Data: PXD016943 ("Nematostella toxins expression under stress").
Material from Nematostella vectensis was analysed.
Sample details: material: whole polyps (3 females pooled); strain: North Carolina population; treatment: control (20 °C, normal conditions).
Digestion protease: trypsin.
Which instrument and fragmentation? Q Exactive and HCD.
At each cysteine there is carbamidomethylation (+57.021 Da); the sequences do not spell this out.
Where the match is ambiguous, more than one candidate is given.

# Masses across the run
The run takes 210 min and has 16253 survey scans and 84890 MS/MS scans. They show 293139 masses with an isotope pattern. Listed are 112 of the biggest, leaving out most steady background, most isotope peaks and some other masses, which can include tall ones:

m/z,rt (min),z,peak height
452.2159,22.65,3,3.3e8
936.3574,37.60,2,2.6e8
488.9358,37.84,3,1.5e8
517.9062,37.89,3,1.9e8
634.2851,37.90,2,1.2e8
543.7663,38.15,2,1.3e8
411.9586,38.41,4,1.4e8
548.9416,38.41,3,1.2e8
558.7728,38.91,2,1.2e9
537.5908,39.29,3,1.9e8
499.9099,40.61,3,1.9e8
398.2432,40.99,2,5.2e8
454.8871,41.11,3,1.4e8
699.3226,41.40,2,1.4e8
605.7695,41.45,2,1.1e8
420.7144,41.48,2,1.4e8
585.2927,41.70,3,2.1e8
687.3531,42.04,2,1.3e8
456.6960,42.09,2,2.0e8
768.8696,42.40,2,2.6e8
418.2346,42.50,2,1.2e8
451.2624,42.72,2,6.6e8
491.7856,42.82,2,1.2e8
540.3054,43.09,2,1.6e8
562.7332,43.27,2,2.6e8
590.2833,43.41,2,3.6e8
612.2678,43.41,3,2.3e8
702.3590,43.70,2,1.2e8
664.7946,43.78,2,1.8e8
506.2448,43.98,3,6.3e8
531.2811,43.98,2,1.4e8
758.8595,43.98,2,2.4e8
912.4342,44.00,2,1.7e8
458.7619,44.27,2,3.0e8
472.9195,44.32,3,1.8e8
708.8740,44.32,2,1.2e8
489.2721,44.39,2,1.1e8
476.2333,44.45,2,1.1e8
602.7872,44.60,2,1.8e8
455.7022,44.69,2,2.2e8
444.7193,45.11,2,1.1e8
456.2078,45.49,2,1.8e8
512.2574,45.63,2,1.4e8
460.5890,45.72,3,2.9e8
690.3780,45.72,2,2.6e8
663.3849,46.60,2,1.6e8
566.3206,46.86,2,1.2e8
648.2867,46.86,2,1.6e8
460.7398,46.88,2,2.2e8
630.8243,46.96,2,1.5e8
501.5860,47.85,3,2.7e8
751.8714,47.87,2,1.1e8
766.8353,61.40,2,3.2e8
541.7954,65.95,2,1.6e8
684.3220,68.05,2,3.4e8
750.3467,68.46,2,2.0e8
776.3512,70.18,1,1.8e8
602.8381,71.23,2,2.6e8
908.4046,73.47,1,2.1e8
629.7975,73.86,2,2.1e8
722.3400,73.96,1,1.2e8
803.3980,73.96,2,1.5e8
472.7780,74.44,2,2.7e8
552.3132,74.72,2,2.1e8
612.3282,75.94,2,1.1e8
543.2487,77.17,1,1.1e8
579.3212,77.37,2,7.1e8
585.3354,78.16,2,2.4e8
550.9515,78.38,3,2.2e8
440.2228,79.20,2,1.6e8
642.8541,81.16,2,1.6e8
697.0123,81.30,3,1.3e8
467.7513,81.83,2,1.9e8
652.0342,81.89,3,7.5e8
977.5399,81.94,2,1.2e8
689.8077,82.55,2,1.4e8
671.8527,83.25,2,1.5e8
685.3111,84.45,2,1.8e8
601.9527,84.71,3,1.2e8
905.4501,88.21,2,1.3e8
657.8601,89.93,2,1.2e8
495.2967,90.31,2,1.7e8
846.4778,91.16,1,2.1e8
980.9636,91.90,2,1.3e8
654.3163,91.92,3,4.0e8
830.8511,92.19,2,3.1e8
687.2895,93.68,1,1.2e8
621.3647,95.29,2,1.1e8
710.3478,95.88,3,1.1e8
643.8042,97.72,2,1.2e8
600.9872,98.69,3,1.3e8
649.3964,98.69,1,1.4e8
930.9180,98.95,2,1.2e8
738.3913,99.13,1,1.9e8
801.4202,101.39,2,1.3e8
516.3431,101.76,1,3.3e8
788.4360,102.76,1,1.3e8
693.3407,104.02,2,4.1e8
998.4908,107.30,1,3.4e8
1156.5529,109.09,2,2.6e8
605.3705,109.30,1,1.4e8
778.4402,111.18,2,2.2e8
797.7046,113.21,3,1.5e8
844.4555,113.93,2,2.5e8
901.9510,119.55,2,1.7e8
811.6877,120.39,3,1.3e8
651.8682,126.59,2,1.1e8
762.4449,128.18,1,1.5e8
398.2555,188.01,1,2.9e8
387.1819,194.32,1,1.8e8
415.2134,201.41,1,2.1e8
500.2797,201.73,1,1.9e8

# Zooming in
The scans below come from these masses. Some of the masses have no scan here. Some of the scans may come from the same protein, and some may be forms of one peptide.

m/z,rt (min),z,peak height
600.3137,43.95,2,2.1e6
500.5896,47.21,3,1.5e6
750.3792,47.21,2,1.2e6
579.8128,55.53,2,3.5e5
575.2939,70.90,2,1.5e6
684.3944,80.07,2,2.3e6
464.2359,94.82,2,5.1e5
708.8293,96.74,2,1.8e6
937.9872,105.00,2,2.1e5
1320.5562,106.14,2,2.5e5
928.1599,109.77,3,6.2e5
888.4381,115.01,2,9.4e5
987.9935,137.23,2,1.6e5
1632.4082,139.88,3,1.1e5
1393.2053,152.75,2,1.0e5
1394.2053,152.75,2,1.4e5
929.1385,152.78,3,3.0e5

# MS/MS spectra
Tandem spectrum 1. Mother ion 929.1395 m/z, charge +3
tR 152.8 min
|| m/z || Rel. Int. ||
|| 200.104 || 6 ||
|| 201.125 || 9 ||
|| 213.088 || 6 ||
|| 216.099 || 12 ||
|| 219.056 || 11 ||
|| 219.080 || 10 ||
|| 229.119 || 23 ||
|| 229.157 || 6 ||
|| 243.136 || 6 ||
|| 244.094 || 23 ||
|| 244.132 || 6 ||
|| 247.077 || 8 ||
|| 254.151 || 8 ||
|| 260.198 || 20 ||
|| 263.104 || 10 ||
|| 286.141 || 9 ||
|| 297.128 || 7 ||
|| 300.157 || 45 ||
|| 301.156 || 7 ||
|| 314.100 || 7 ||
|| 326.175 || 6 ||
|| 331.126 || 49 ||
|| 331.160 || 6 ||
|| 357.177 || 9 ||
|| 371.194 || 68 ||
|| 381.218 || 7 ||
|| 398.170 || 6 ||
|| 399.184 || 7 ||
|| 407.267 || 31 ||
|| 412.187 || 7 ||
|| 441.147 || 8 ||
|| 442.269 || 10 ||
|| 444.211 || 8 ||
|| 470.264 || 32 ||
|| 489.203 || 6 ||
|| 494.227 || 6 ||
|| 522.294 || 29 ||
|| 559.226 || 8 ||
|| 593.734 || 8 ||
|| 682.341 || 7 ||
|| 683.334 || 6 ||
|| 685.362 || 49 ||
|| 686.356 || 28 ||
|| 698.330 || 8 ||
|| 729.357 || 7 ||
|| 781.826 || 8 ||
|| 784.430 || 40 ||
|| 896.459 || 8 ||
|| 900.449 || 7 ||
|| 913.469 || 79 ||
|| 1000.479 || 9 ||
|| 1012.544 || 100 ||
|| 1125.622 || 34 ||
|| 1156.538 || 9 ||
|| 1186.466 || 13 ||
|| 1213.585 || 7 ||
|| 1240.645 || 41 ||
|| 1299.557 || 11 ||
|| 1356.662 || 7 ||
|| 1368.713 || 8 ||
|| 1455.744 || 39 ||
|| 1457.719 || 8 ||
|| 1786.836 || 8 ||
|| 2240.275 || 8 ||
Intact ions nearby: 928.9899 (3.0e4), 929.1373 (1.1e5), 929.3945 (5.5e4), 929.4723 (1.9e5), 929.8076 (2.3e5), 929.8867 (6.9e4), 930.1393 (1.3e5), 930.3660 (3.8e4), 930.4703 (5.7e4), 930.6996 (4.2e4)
Fragment assignments: 200.104 int. QA | 201.125 int. VT | 216.099 int. SQ | 229.119 int. DI | 243.136 int. LE | 244.094 int. QD | 244.132 int. SGV | 260.198 y2 | 263.104 int. DF | 300.157 b3 | 331.126 int. SQD | 357.177 int. QDI | 371.194 b4 | 407.267 y3 | 442.269 a5 | 444.211 int. SQDI | 470.264 b5 | 522.294 y4 | 682.341 b7-H2O | 685.362 y5 | 784.430 y6 | 913.469 y7 | 1012.544 y8 | 1125.622 y9 | 1213.585 b13-H2O | 1240.645 y10 | 1368.713 y11 | 1455.744 y12
Sequence: GLEAVTEQATSSGVSQDIVEVYDFLK
How sure: very strong
Alternative assignments: n/a
Source protein: RNA-binding protein RO60 (NEMVEDRAFT_v1g199545, A7RN19)

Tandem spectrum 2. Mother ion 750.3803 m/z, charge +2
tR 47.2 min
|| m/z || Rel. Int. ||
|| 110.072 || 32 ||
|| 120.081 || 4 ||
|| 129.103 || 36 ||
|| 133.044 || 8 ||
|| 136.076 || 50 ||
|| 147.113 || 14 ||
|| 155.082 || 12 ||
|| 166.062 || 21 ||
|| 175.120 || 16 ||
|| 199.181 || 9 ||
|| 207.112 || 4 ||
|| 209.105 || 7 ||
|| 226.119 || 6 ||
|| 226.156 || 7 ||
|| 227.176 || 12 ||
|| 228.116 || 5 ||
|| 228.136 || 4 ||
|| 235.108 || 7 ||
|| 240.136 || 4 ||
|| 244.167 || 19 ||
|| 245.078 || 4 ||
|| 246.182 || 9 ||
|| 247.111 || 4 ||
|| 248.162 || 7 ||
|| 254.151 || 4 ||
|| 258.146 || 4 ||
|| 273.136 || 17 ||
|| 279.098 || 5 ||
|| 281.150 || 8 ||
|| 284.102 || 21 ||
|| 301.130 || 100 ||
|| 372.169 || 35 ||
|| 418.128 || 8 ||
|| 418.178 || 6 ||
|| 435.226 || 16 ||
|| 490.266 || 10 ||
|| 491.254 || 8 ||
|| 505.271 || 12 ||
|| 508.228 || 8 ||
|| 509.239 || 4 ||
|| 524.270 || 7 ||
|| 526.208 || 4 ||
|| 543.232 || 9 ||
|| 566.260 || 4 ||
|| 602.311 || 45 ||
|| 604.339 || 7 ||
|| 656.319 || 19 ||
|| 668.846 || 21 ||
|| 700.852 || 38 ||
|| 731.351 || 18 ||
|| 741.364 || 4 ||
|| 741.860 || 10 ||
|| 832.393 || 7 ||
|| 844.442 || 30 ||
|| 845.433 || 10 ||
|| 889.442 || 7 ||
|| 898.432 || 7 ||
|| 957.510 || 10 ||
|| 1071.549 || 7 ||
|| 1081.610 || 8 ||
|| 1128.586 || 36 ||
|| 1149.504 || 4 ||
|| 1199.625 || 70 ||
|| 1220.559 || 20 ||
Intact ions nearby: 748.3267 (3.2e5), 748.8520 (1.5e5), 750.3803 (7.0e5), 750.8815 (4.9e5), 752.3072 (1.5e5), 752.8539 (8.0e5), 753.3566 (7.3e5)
Fragment assignments: 110.072 immonium H | 133.044 immonium C(cam) | 136.076 immonium Y | 155.082 int. PG | 175.120 y1 | 199.181 int. II-CO | 209.105 int. HA | 227.176 int. II | 228.136 int. NI | 273.136 a2 | 301.130 b2 | 372.169 b3 | 526.208 b5-NH3 | 543.232 b5 | 602.311 y5 | 656.319 b6 | 668.846 y12^2 | 731.351 y6 | 741.364 p-H2O^2 | 741.860 p-NH3^2 | 844.442 y7 | 957.510 y8 | 1128.586 y10 | 1199.625 y11
Sequence: YHAGNIIEPGCIR
How sure: very strong
Alternative assignments: n/a
Source protein: Uncharacterized protein (NEMVEDRAFT_v1g118966, A7SHV1)

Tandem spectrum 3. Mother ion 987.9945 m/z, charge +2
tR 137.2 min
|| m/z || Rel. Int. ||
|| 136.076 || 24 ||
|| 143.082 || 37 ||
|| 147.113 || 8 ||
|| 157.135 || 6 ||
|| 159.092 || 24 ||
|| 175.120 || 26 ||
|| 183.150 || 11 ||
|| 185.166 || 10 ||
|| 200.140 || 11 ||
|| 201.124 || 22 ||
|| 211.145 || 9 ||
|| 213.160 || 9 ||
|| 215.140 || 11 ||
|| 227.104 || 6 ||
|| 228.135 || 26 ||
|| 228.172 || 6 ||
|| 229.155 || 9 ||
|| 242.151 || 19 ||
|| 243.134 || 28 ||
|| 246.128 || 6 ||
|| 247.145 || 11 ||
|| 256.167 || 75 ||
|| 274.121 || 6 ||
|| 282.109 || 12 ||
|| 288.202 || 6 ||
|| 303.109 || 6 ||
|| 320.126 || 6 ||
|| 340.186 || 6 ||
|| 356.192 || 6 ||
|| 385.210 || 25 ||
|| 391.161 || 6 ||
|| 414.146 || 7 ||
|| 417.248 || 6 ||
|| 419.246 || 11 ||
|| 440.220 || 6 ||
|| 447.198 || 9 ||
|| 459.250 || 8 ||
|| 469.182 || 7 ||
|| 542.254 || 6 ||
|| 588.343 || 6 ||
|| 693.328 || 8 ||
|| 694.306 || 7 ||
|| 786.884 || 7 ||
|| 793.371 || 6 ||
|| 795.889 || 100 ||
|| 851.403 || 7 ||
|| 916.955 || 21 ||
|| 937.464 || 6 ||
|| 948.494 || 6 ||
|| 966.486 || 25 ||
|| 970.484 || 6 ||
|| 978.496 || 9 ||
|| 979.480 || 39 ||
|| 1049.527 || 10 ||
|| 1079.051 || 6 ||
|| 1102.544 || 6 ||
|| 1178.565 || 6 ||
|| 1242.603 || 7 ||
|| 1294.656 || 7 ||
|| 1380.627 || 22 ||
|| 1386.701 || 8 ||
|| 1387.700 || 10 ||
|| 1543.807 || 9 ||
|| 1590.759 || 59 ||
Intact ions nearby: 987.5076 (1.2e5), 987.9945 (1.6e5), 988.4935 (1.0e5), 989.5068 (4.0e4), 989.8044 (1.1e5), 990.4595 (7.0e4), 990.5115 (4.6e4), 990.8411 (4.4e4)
Fragment assignments: 143.082 b1 | 175.120 y1 | 183.150 int. PL-CO | 201.124 int. LS | 211.145 int. PL | 215.140 int. LE-CO | 227.104 int. EP | 228.172 a2 | 243.134 int. LE | 256.167 b2 | 288.202 y2 | 340.186 int. LEP | 385.210 b3 | 419.246 y3 | 694.306 y5 | 786.884 y14-H2O^2 | 793.371 y6 | 795.889 y14^2 | 851.403 y15-H2O^2 | 916.955 y16^2 | 978.496 y8 | 979.480 p-NH3^2 | 1049.527 y9 | 1178.565 y10 | 1380.627 y12 | 1590.759 y14
Sequence: (+43.01)-VLEPLSDEAGKVCDMLR
How sure: strong
Alternative assignments: n/a
Source protein: RNA-binding protein RO60 (NEMVEDRAFT_v1g199545, A7RN19)

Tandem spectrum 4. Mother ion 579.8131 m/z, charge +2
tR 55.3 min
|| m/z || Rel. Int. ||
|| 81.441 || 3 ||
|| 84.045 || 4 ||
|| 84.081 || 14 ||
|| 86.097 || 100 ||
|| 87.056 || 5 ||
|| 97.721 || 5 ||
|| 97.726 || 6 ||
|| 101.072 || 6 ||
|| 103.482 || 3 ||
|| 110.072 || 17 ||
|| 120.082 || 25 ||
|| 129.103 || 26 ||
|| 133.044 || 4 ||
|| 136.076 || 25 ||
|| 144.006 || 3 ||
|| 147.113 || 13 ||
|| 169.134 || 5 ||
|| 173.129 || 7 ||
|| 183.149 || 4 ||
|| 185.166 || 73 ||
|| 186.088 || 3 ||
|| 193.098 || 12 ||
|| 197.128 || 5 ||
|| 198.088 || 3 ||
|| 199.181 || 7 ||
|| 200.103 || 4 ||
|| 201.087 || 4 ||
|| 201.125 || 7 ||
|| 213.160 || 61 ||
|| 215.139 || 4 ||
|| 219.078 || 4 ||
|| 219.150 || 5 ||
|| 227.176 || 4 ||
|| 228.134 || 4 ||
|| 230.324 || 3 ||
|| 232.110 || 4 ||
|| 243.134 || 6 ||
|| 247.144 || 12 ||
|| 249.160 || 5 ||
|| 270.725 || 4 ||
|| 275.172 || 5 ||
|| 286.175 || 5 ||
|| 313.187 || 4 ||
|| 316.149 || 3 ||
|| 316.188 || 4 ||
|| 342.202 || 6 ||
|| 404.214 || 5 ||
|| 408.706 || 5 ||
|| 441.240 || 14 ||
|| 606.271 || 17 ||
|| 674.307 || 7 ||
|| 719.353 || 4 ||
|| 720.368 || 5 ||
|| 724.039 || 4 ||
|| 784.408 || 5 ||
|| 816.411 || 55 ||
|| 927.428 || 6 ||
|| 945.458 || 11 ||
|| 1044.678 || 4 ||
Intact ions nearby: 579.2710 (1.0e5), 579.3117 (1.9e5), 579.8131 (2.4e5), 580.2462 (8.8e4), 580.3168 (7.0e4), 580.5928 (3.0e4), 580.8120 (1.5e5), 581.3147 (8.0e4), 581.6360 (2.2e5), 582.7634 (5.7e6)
Fragment assignments: 84.045 immonium E-H2O | 84.081 immonium K-NH3 | 86.097 immonium L/I | 129.103 y1-H2O | 147.113 y1 | 173.129 int. LS-CO | 185.166 a2 | 201.087 int. EA | 201.125 int. LS | 213.160 b2 | 215.139 int. LE-CO | 243.134 int. LE | 275.172 y3 | 316.149 int. LSD | 342.202 b3 | 404.214 y4 | 408.706 y8^2 | 606.271 y6 | 719.353 y7 | 816.411 y8 | 927.428 y9-H2O | 945.458 y9
Sequence: VLEPLSDEAGK with an M+1 precursor
How sure: very strong
Alternative assignments: n/a
Source protein: RNA-binding protein RO60 (NEMVEDRAFT_v1g199545, A7RN19)

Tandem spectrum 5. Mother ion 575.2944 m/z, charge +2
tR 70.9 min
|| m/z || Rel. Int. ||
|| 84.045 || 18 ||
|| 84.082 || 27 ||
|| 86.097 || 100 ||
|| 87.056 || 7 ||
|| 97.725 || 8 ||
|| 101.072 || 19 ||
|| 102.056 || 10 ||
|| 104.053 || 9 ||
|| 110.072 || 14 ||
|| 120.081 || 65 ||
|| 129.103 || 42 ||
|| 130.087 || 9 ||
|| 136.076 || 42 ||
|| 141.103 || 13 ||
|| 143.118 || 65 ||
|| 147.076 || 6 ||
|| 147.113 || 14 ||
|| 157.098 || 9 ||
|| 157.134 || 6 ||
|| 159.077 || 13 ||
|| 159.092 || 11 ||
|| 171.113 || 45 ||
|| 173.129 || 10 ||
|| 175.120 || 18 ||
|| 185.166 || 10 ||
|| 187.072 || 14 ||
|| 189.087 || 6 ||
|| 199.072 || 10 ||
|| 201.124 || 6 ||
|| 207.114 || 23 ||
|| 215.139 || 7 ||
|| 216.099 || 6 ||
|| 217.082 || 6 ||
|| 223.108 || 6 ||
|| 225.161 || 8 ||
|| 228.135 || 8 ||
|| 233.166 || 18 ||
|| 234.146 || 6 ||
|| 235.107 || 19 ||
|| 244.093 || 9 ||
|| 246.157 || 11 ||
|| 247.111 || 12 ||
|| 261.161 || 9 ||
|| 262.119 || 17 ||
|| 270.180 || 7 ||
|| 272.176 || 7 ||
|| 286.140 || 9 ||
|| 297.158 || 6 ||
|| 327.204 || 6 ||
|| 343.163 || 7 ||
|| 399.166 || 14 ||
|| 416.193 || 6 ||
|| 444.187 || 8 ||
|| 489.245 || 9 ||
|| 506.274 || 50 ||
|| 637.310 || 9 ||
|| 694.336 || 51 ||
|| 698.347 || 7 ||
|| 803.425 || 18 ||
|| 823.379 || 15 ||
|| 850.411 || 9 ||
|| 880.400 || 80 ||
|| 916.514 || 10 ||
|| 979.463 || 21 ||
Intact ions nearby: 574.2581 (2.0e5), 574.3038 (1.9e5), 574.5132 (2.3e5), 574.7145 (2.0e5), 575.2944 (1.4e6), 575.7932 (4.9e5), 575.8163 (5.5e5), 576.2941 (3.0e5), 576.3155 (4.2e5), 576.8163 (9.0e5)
Fragment assignments: 84.045 immonium E-H2O | 86.097 immonium L/I | 102.056 immonium E | 104.053 immonium M | 129.103 int. VG-CO | 136.076 immonium Y | 143.118 a2 | 157.098 int. VG | 159.077 int. GE-CO | 171.113 b2 | 175.120 y1 | 187.072 int. GE | 207.114 int. AY-CO | 235.107 int. AY | 244.093 int. GEG | 270.180 b3 | 286.140 int. VGE | 327.204 b4 | 343.163 int. VGEG | 489.245 y4-NH3 | 506.274 y4 | 637.310 y5 | 694.336 y6 | 823.379 y7 | 880.400 y8 | 979.463 y9
Sequence: GIVGEGMPAYR
How sure: very strong
Alternative assignments: n/a
Source protein: Uncharacterized protein (NEMVEDRAFT_v1g118966, A7SHV1)

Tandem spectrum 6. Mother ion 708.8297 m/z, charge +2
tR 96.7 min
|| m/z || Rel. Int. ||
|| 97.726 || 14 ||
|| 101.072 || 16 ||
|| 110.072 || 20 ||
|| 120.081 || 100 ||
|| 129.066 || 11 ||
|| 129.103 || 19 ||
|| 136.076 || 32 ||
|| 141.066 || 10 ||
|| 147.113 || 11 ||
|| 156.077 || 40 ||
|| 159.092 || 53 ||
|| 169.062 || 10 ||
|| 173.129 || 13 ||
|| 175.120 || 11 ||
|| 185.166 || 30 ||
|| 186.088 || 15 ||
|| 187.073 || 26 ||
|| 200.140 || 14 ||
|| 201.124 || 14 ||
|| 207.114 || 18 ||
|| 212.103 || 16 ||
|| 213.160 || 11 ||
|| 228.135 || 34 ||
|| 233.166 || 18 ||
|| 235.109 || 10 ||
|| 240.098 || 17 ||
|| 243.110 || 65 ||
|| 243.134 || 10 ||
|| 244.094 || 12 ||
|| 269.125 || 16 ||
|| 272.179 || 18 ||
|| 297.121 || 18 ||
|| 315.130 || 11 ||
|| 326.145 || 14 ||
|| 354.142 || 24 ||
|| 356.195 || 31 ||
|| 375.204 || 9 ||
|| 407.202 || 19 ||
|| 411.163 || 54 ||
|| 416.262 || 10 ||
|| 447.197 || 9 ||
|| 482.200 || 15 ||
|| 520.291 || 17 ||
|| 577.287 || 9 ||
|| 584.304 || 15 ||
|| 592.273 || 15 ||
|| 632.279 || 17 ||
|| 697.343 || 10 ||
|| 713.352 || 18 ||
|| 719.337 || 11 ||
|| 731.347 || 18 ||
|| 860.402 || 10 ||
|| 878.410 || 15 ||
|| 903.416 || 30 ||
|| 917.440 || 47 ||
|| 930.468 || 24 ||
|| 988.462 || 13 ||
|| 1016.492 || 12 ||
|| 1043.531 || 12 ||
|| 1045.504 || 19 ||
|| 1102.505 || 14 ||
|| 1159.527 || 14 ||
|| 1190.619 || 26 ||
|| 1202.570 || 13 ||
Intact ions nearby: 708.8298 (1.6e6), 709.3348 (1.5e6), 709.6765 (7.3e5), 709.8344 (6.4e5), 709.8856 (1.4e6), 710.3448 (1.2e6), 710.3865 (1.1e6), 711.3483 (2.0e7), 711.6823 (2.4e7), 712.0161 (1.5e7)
Fragment assignments: 101.072 int. GA-CO | 110.072 immonium H | 120.081 immonium F | 129.066 int. GA | 156.077 y1 | 169.062 b2-H2O | 173.129 int. LS-CO | 186.088 int. GAG | 187.073 b2 | 201.124 int. LS | 240.098 b3-H2O | 243.110 y2 | 297.121 b4-H2O | 315.130 b4 | 354.142 b5-H2O | 356.195 y3 | 411.163 b6-H2O | 482.200 b7-H2O | 584.304 y5 | 713.352 y6 | 860.402 y7 | 917.440 y8 | 988.462 y9 | 1045.504 y10 | 1102.505 y11 | 1159.527 y12
Sequence: EGAGGGAGFEDILSH
How sure: very strong
Alternative assignments: n/a
Source protein: Uncharacterized protein (NEMVEDRAFT_v1g118966, A7SHV1)

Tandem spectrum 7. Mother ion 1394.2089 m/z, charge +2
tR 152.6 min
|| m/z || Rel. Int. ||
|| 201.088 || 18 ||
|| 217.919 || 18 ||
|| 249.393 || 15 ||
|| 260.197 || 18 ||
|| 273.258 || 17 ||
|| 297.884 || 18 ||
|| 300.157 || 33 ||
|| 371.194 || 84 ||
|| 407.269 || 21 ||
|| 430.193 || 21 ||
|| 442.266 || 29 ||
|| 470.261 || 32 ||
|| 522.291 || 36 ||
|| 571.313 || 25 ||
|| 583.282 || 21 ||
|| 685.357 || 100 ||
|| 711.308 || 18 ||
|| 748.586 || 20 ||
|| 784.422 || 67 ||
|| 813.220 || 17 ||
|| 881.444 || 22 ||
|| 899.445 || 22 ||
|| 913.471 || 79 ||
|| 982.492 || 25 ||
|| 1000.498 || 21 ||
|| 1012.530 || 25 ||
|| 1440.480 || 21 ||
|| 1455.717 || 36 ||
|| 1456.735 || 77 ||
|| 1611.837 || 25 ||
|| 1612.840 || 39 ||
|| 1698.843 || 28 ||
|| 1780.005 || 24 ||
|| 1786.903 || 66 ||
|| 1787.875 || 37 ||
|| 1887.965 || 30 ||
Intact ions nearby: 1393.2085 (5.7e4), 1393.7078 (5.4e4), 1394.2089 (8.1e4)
Fragment assignments: 201.088 int. EA | 260.197 y2 | 300.157 b3 | 371.194 b4 | 407.269 y3 | 430.193 int. TEQA | 442.266 a5 | 470.261 b5 | 522.291 y4 | 571.313 b6 | 685.357 y5 | 784.422 y6 | 881.444 b9-H2O | 899.445 b9 | 913.471 y7 | 982.492 b10-H2O | 1000.498 b10 | 1012.530 y8 | 1455.717 y12 | 1611.837 y14 | 1612.840 y14 isotope | 1698.843 y15
Sequence: GLEAVTEQATSSGVSQDIVEVYDFLK with an M+2 precursor
How sure: very strong
Alternative assignments: n/a
Source protein: RNA-binding protein RO60 (NEMVEDRAFT_v1g199545, A7RN19)

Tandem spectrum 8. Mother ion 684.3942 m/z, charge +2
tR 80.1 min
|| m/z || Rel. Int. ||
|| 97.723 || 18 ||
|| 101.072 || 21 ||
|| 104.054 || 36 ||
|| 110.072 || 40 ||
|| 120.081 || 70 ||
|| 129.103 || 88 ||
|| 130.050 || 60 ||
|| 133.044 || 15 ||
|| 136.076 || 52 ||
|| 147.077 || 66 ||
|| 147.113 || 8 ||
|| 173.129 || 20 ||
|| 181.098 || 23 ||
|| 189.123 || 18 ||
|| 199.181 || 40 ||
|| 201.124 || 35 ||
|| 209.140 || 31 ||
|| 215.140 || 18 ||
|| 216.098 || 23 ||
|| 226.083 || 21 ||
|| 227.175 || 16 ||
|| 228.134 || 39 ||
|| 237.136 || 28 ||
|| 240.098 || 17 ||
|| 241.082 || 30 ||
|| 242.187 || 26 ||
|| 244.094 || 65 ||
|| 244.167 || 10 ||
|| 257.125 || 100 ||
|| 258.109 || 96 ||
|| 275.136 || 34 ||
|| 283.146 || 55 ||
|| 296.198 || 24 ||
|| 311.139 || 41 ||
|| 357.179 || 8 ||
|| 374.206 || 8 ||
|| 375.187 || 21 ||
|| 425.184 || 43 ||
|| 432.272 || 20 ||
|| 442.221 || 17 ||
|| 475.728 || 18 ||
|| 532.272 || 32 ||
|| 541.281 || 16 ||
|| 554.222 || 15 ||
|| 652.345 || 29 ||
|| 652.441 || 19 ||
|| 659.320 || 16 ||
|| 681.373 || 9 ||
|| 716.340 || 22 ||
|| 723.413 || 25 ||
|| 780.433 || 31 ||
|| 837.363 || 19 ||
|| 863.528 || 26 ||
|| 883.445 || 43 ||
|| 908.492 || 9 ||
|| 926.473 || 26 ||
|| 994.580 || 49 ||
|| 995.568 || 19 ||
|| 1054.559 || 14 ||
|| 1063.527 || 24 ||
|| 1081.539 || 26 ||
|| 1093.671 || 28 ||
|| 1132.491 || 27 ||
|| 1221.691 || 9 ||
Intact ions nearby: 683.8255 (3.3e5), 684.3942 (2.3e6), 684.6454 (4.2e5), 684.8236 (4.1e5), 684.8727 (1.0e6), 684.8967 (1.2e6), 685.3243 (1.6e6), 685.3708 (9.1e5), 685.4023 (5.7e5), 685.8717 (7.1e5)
Fragment assignments: 101.072 immonium Q | 104.054 immonium M | 130.050 y1-NH3 | 147.077 y1 | 173.129 a2 | 201.124 b2 | 257.125 y2-H2O | 258.109 y2-NH3 | 275.136 y2 | 296.198 b3-H2O | 357.179 y3-NH3 | 374.206 y3 | 432.272 b9^2 | 652.441 b6 | 659.320 y6 | 716.340 y7 | 863.528 b9 | 926.473 y9 | 994.580 b10 | 1054.559 y10 | 1221.691 b12
Sequence: VTIKPIGPGMVQQ
How sure: very strong
Alternative assignments: n/a
Source protein: Uncharacterized protein (NEMVEDRAFT_v1g118966, A7SHV1)

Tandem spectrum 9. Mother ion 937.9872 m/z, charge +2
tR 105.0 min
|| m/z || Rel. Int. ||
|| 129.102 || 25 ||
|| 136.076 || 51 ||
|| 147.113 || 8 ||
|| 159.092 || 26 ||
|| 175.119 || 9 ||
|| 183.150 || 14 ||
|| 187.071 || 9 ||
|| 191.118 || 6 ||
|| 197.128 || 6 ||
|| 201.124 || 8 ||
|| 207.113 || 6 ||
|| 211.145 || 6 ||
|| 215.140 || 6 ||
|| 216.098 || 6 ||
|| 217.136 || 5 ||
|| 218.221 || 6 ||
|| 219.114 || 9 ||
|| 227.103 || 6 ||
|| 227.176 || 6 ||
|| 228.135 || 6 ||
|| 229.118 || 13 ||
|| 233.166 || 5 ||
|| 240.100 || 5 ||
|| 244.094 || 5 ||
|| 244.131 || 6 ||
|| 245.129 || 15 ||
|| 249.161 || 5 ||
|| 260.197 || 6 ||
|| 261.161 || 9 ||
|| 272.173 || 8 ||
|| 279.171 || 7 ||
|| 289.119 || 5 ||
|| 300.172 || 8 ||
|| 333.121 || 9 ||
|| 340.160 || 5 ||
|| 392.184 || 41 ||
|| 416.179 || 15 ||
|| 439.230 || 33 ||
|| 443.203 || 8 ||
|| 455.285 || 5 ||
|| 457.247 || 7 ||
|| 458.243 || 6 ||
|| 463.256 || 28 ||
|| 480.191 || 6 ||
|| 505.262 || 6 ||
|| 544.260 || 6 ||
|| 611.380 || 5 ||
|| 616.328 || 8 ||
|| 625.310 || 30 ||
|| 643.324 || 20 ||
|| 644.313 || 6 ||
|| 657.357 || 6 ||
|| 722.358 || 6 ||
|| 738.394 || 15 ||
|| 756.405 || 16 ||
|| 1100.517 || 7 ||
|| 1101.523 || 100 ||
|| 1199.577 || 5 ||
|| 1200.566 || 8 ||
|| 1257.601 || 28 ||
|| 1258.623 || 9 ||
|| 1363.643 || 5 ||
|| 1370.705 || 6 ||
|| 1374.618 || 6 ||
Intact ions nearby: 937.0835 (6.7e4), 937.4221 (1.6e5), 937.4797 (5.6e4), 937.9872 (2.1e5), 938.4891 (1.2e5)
Fragment assignments: 129.102 y1-H2O | 136.076 immonium Y | 147.113 y1 | 249.161 a2 | 260.197 y2 | 340.160 int. PQN | 392.184 b3 | 439.230 int. VPQN | 505.262 b4 | 657.357 b6-H2O | 1101.523 y10 | 1200.566 y11 | 1257.601 y12 | 1370.705 y13
Sequence: LYDLLGVPQNASDNDIK
How sure: strong
Alternative assignments: n/a
Source protein: Uncharacterized protein (NEMVEDRAFT_v1g118966, A7SHV1)

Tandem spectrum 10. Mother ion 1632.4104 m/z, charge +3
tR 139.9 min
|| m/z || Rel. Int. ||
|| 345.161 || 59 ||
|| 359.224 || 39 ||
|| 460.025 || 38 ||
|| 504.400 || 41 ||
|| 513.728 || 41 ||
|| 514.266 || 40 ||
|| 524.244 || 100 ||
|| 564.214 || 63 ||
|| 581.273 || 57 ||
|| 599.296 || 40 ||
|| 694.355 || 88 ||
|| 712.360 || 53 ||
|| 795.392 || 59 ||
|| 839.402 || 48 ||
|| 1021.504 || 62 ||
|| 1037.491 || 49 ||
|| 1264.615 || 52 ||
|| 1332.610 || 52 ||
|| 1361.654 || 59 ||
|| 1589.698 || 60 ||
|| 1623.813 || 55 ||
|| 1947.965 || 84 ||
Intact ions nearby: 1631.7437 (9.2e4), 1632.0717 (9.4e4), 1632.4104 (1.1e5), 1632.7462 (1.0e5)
Fragment assignments: none made
Sequence: unknown

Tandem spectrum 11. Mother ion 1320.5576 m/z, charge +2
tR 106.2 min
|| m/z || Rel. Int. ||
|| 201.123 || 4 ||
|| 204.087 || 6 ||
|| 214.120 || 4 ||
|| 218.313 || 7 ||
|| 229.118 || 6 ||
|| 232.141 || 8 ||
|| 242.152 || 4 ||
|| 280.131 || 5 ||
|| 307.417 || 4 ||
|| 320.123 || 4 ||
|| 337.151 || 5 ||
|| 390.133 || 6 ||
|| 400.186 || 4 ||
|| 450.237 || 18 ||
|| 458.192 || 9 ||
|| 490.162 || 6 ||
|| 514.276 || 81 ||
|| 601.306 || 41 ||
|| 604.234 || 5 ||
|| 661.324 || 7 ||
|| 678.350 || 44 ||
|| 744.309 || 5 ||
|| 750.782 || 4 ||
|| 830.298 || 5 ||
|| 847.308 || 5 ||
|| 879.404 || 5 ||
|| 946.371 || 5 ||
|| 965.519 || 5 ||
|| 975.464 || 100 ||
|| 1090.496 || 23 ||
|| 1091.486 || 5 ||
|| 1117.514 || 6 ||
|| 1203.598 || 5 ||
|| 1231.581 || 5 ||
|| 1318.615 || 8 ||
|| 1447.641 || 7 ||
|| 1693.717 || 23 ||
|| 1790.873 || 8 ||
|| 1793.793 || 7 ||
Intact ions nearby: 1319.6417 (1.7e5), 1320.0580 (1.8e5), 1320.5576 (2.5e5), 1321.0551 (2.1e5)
Fragment assignments: 201.123 int. EV-CO | 214.120 b2 | 229.118 int. EV | 232.141 y2 | 390.133 int. EME | 400.186 y4-NH3 | 458.192 b4 | 490.162 int. NDEM | 514.276 y5 | 601.306 y6 | 830.298 b7-NH3 | 847.308 b7 | 946.371 b8 | 975.464 y9 | 1090.496 y10 | 1203.598 y11 | 1318.615 y12 | 1447.641 y13 | 1693.717 y15
Sequence: VNDEMEEVDMEDLDPNYSPGQGR with an M+1 precursor
How sure: very strong
Alternative assignments: n/a
Source protein: Uncharacterized protein (NEMVEDRAFT_v1g118966, A7SHV1)

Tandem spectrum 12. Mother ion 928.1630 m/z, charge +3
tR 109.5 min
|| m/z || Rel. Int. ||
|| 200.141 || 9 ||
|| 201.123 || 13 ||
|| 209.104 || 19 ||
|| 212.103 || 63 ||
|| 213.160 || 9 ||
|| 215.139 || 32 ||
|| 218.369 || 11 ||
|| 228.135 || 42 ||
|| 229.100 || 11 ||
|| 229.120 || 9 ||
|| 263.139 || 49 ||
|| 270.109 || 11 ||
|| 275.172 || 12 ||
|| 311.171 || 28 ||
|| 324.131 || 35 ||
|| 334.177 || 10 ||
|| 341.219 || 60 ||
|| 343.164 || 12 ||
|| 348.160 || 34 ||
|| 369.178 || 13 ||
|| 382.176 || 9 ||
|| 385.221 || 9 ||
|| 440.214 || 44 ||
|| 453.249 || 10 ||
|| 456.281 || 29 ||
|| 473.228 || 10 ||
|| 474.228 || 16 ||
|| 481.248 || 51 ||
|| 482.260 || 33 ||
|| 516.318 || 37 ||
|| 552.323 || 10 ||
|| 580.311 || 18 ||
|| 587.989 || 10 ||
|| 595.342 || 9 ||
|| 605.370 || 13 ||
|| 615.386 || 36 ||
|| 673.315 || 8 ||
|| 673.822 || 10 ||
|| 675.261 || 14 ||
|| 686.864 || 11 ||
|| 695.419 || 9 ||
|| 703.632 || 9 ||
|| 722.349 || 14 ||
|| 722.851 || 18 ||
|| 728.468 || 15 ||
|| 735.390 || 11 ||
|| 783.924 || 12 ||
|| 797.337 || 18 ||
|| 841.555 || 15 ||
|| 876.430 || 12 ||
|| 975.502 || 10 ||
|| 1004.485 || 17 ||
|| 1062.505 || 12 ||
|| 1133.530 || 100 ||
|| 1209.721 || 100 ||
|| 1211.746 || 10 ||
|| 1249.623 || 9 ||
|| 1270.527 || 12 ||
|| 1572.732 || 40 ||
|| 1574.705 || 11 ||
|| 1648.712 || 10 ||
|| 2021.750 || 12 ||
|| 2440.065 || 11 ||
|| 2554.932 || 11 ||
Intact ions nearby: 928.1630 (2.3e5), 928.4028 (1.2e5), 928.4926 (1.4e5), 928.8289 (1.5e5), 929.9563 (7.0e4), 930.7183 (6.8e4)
Fragment assignments: 215.139 b2 | 270.109 int. PGD | 275.172 y2 | 311.171 int. PNV | 341.219 int. VIQ | 343.164 int. NVE | 369.178 int. PGDV | 385.221 y3-H2O | 440.214 int. EPNV | 482.260 int. PGDVI | 516.318 y4 | 605.370 y11^2 | 615.386 y5 | 722.349 b13^2 | 722.851 b13^2 isotope | 728.468 y6 | 841.555 y7 | 876.430 b8 | 1004.485 b9 | 1133.530 b10 | 1209.721 y11 | 1572.732 b14
Sequence: ITFRGEGDQEPNVEPGDVILVIQQK with an M+1 precursor
How sure: strong
Alternative assignments: n/a
Source protein: Uncharacterized protein (NEMVEDRAFT_v1g118966, A7SHV1)

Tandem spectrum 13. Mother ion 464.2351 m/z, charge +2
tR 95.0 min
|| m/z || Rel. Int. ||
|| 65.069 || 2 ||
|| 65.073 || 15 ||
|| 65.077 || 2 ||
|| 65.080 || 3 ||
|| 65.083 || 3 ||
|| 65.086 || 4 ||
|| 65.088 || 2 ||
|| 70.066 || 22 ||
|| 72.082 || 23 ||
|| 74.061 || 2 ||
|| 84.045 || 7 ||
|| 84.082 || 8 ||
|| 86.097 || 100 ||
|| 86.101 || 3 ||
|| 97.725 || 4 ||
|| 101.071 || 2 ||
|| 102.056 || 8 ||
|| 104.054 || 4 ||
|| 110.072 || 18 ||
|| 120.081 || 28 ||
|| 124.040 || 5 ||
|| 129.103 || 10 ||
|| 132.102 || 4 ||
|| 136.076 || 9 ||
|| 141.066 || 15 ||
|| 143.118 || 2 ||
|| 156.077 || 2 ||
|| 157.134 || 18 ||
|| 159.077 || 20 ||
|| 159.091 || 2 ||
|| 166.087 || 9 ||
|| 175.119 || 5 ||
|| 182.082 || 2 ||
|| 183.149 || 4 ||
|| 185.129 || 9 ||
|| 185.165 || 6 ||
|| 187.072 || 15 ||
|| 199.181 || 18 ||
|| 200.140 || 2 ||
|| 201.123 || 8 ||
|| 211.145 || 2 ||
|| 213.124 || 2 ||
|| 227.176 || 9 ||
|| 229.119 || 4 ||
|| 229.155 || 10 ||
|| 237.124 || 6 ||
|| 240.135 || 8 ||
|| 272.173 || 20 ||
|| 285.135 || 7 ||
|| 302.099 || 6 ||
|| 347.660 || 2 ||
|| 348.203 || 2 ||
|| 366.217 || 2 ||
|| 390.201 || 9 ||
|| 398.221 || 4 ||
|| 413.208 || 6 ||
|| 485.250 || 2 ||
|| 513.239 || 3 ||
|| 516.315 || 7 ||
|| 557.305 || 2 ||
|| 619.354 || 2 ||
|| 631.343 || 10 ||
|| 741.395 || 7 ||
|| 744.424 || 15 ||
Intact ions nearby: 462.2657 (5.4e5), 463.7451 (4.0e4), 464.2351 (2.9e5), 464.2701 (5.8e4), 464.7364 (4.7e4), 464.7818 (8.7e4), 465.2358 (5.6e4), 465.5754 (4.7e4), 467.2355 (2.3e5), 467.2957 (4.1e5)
Fragment assignments: 70.066 immonium P | 84.045 immonium E-H2O | 86.097 immonium L/I | 102.056 immonium E | 110.072 immonium H | 120.081 immonium F | 132.102 y1 | 159.077 a2 | 187.072 b2 | 201.123 int. DL-CO | 211.145 y2-H2O | 229.119 int. DL | 229.155 y2 | 285.135 int. FH | 302.099 b3 | 348.203 y3-H2O | 366.217 y3 | 398.221 int. LFH | 741.395 y6
Sequence: GEDLFHPL
How sure: weak
Alternative assignments: n/a
Source protein: Uncharacterized protein (NEMVEDRAFT_v1g118966, A7SHV1), if the peptide is right

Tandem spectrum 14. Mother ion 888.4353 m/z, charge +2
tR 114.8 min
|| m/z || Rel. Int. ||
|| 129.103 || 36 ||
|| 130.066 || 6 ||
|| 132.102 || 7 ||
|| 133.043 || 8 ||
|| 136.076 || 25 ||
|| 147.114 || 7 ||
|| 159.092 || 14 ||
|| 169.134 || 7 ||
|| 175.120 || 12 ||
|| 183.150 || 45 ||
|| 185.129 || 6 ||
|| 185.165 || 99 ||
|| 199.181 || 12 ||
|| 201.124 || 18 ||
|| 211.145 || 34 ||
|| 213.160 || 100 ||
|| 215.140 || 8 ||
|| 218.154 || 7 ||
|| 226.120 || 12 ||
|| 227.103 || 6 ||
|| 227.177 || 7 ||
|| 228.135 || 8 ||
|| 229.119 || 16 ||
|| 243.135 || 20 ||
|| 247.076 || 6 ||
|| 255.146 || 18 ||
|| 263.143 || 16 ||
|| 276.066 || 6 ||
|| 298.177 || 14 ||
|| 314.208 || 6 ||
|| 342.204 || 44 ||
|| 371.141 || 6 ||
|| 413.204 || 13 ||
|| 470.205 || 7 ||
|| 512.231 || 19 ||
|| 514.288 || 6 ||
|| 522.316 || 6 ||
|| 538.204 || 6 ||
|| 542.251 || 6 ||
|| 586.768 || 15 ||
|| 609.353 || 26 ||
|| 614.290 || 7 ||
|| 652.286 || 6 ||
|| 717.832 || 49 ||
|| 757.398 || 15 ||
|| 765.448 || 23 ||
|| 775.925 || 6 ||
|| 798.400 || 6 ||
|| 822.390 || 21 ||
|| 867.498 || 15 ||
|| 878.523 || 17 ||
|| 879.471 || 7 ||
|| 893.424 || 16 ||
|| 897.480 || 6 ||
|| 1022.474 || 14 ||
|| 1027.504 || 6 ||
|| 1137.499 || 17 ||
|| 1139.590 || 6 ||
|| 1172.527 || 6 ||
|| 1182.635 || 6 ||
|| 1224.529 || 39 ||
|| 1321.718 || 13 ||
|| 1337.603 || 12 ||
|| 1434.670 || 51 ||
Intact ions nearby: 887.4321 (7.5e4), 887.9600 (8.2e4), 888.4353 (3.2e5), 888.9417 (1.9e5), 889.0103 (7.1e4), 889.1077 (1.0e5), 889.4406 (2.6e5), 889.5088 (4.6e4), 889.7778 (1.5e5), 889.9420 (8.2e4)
Fragment assignments: 132.102 y1 | 133.043 immonium C(cam) | 183.150 int. PL-CO | 185.165 a2 | 201.124 int. LS | 211.145 int. PL | 213.160 b2 | 215.140 int. LE-CO | 227.103 int. EP | 243.135 int. LE | 247.076 int. DM | 263.143 y2 | 276.066 int. CD | 298.177 int. PLS | 314.208 a3 | 342.204 b3 | 413.204 int. PLSD | 538.204 y4 | 542.251 int. PLSDE | 717.832 y13^2 | 822.390 y7 | 893.424 y8 | 1022.474 y9 | 1137.499 y10 | 1139.590 b11 | 1224.529 y11 | 1337.603 y12 | 1434.670 y13
Sequence: VLEPLSDEAGKVCDML
How sure: very strong
Alternative assignments: n/a
Source protein: RNA-binding protein RO60 (NEMVEDRAFT_v1g199545, A7RN19)

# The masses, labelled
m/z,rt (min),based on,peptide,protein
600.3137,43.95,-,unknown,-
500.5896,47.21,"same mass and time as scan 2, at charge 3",YHAGNIIEPGCIR,Uncharacterized protein (A7SHV1)
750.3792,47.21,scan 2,YHAGNIIEPGCIR,Uncharacterized protein (A7SHV1)
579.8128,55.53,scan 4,VLEPLSDEAGK with an M+1 precursor,RNA-binding protein RO60 (A7RN19)
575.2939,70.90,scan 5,GIVGEGMPAYR,Uncharacterized protein (A7SHV1)
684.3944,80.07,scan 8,VTIKPIGPGMVQQ,Uncharacterized protein (A7SHV1)
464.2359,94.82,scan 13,GEDLFHPL (uncertain),"Uncharacterized protein (A7SHV1), if the peptide is right"
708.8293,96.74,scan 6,EGAGGGAGFEDILSH,Uncharacterized protein (A7SHV1)
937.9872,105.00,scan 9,LYDLLGVPQNASDNDIK,Uncharacterized protein (A7SHV1)
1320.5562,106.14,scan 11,VNDEMEEVDMEDLDPNYSPGQGR with an M+1 precursor,Uncharacterized protein (A7SHV1)
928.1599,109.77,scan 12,ITFRGEGDQEPNVEPGDVILVIQQK with an M+1 precursor,Uncharacterized protein (A7SHV1)
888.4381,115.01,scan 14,VLEPLSDEAGKVCDML,RNA-binding protein RO60 (A7RN19)
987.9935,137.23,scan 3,(+43.01)-VLEPLSDEAGKVCDMLR,RNA-binding protein RO60 (A7RN19)
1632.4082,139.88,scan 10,unknown,-
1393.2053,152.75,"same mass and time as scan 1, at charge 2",GLEAVTEQATSSGVSQDIVEVYDFLK,RNA-binding protein RO60 (A7RN19)
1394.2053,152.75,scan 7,GLEAVTEQATSSGVSQDIVEVYDFLK with an M+2 precursor,RNA-binding protein RO60 (A7RN19)
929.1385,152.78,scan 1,GLEAVTEQATSSGVSQDIVEVYDFLK,RNA-binding protein RO60 (A7RN19)

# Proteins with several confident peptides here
- Scans 1, 3, 4, 7 and 14: 4 peptides of RNA-binding protein RO60 (NEMVEDRAFT_v1g199545, A7RN19). These scans cover residues 204-229 and 291-307 of its 538 residues.
- Scans 2, 5, 6, 8, 9, 11 and 12: 7 peptides of Uncharacterized protein (NEMVEDRAFT_v1g118966, A7SHV1). These scans cover residues 6-22, 73-87, 165-177, 227-251, 294-317 and 360-382 of its 406 residues. Scan 13 may belong here too.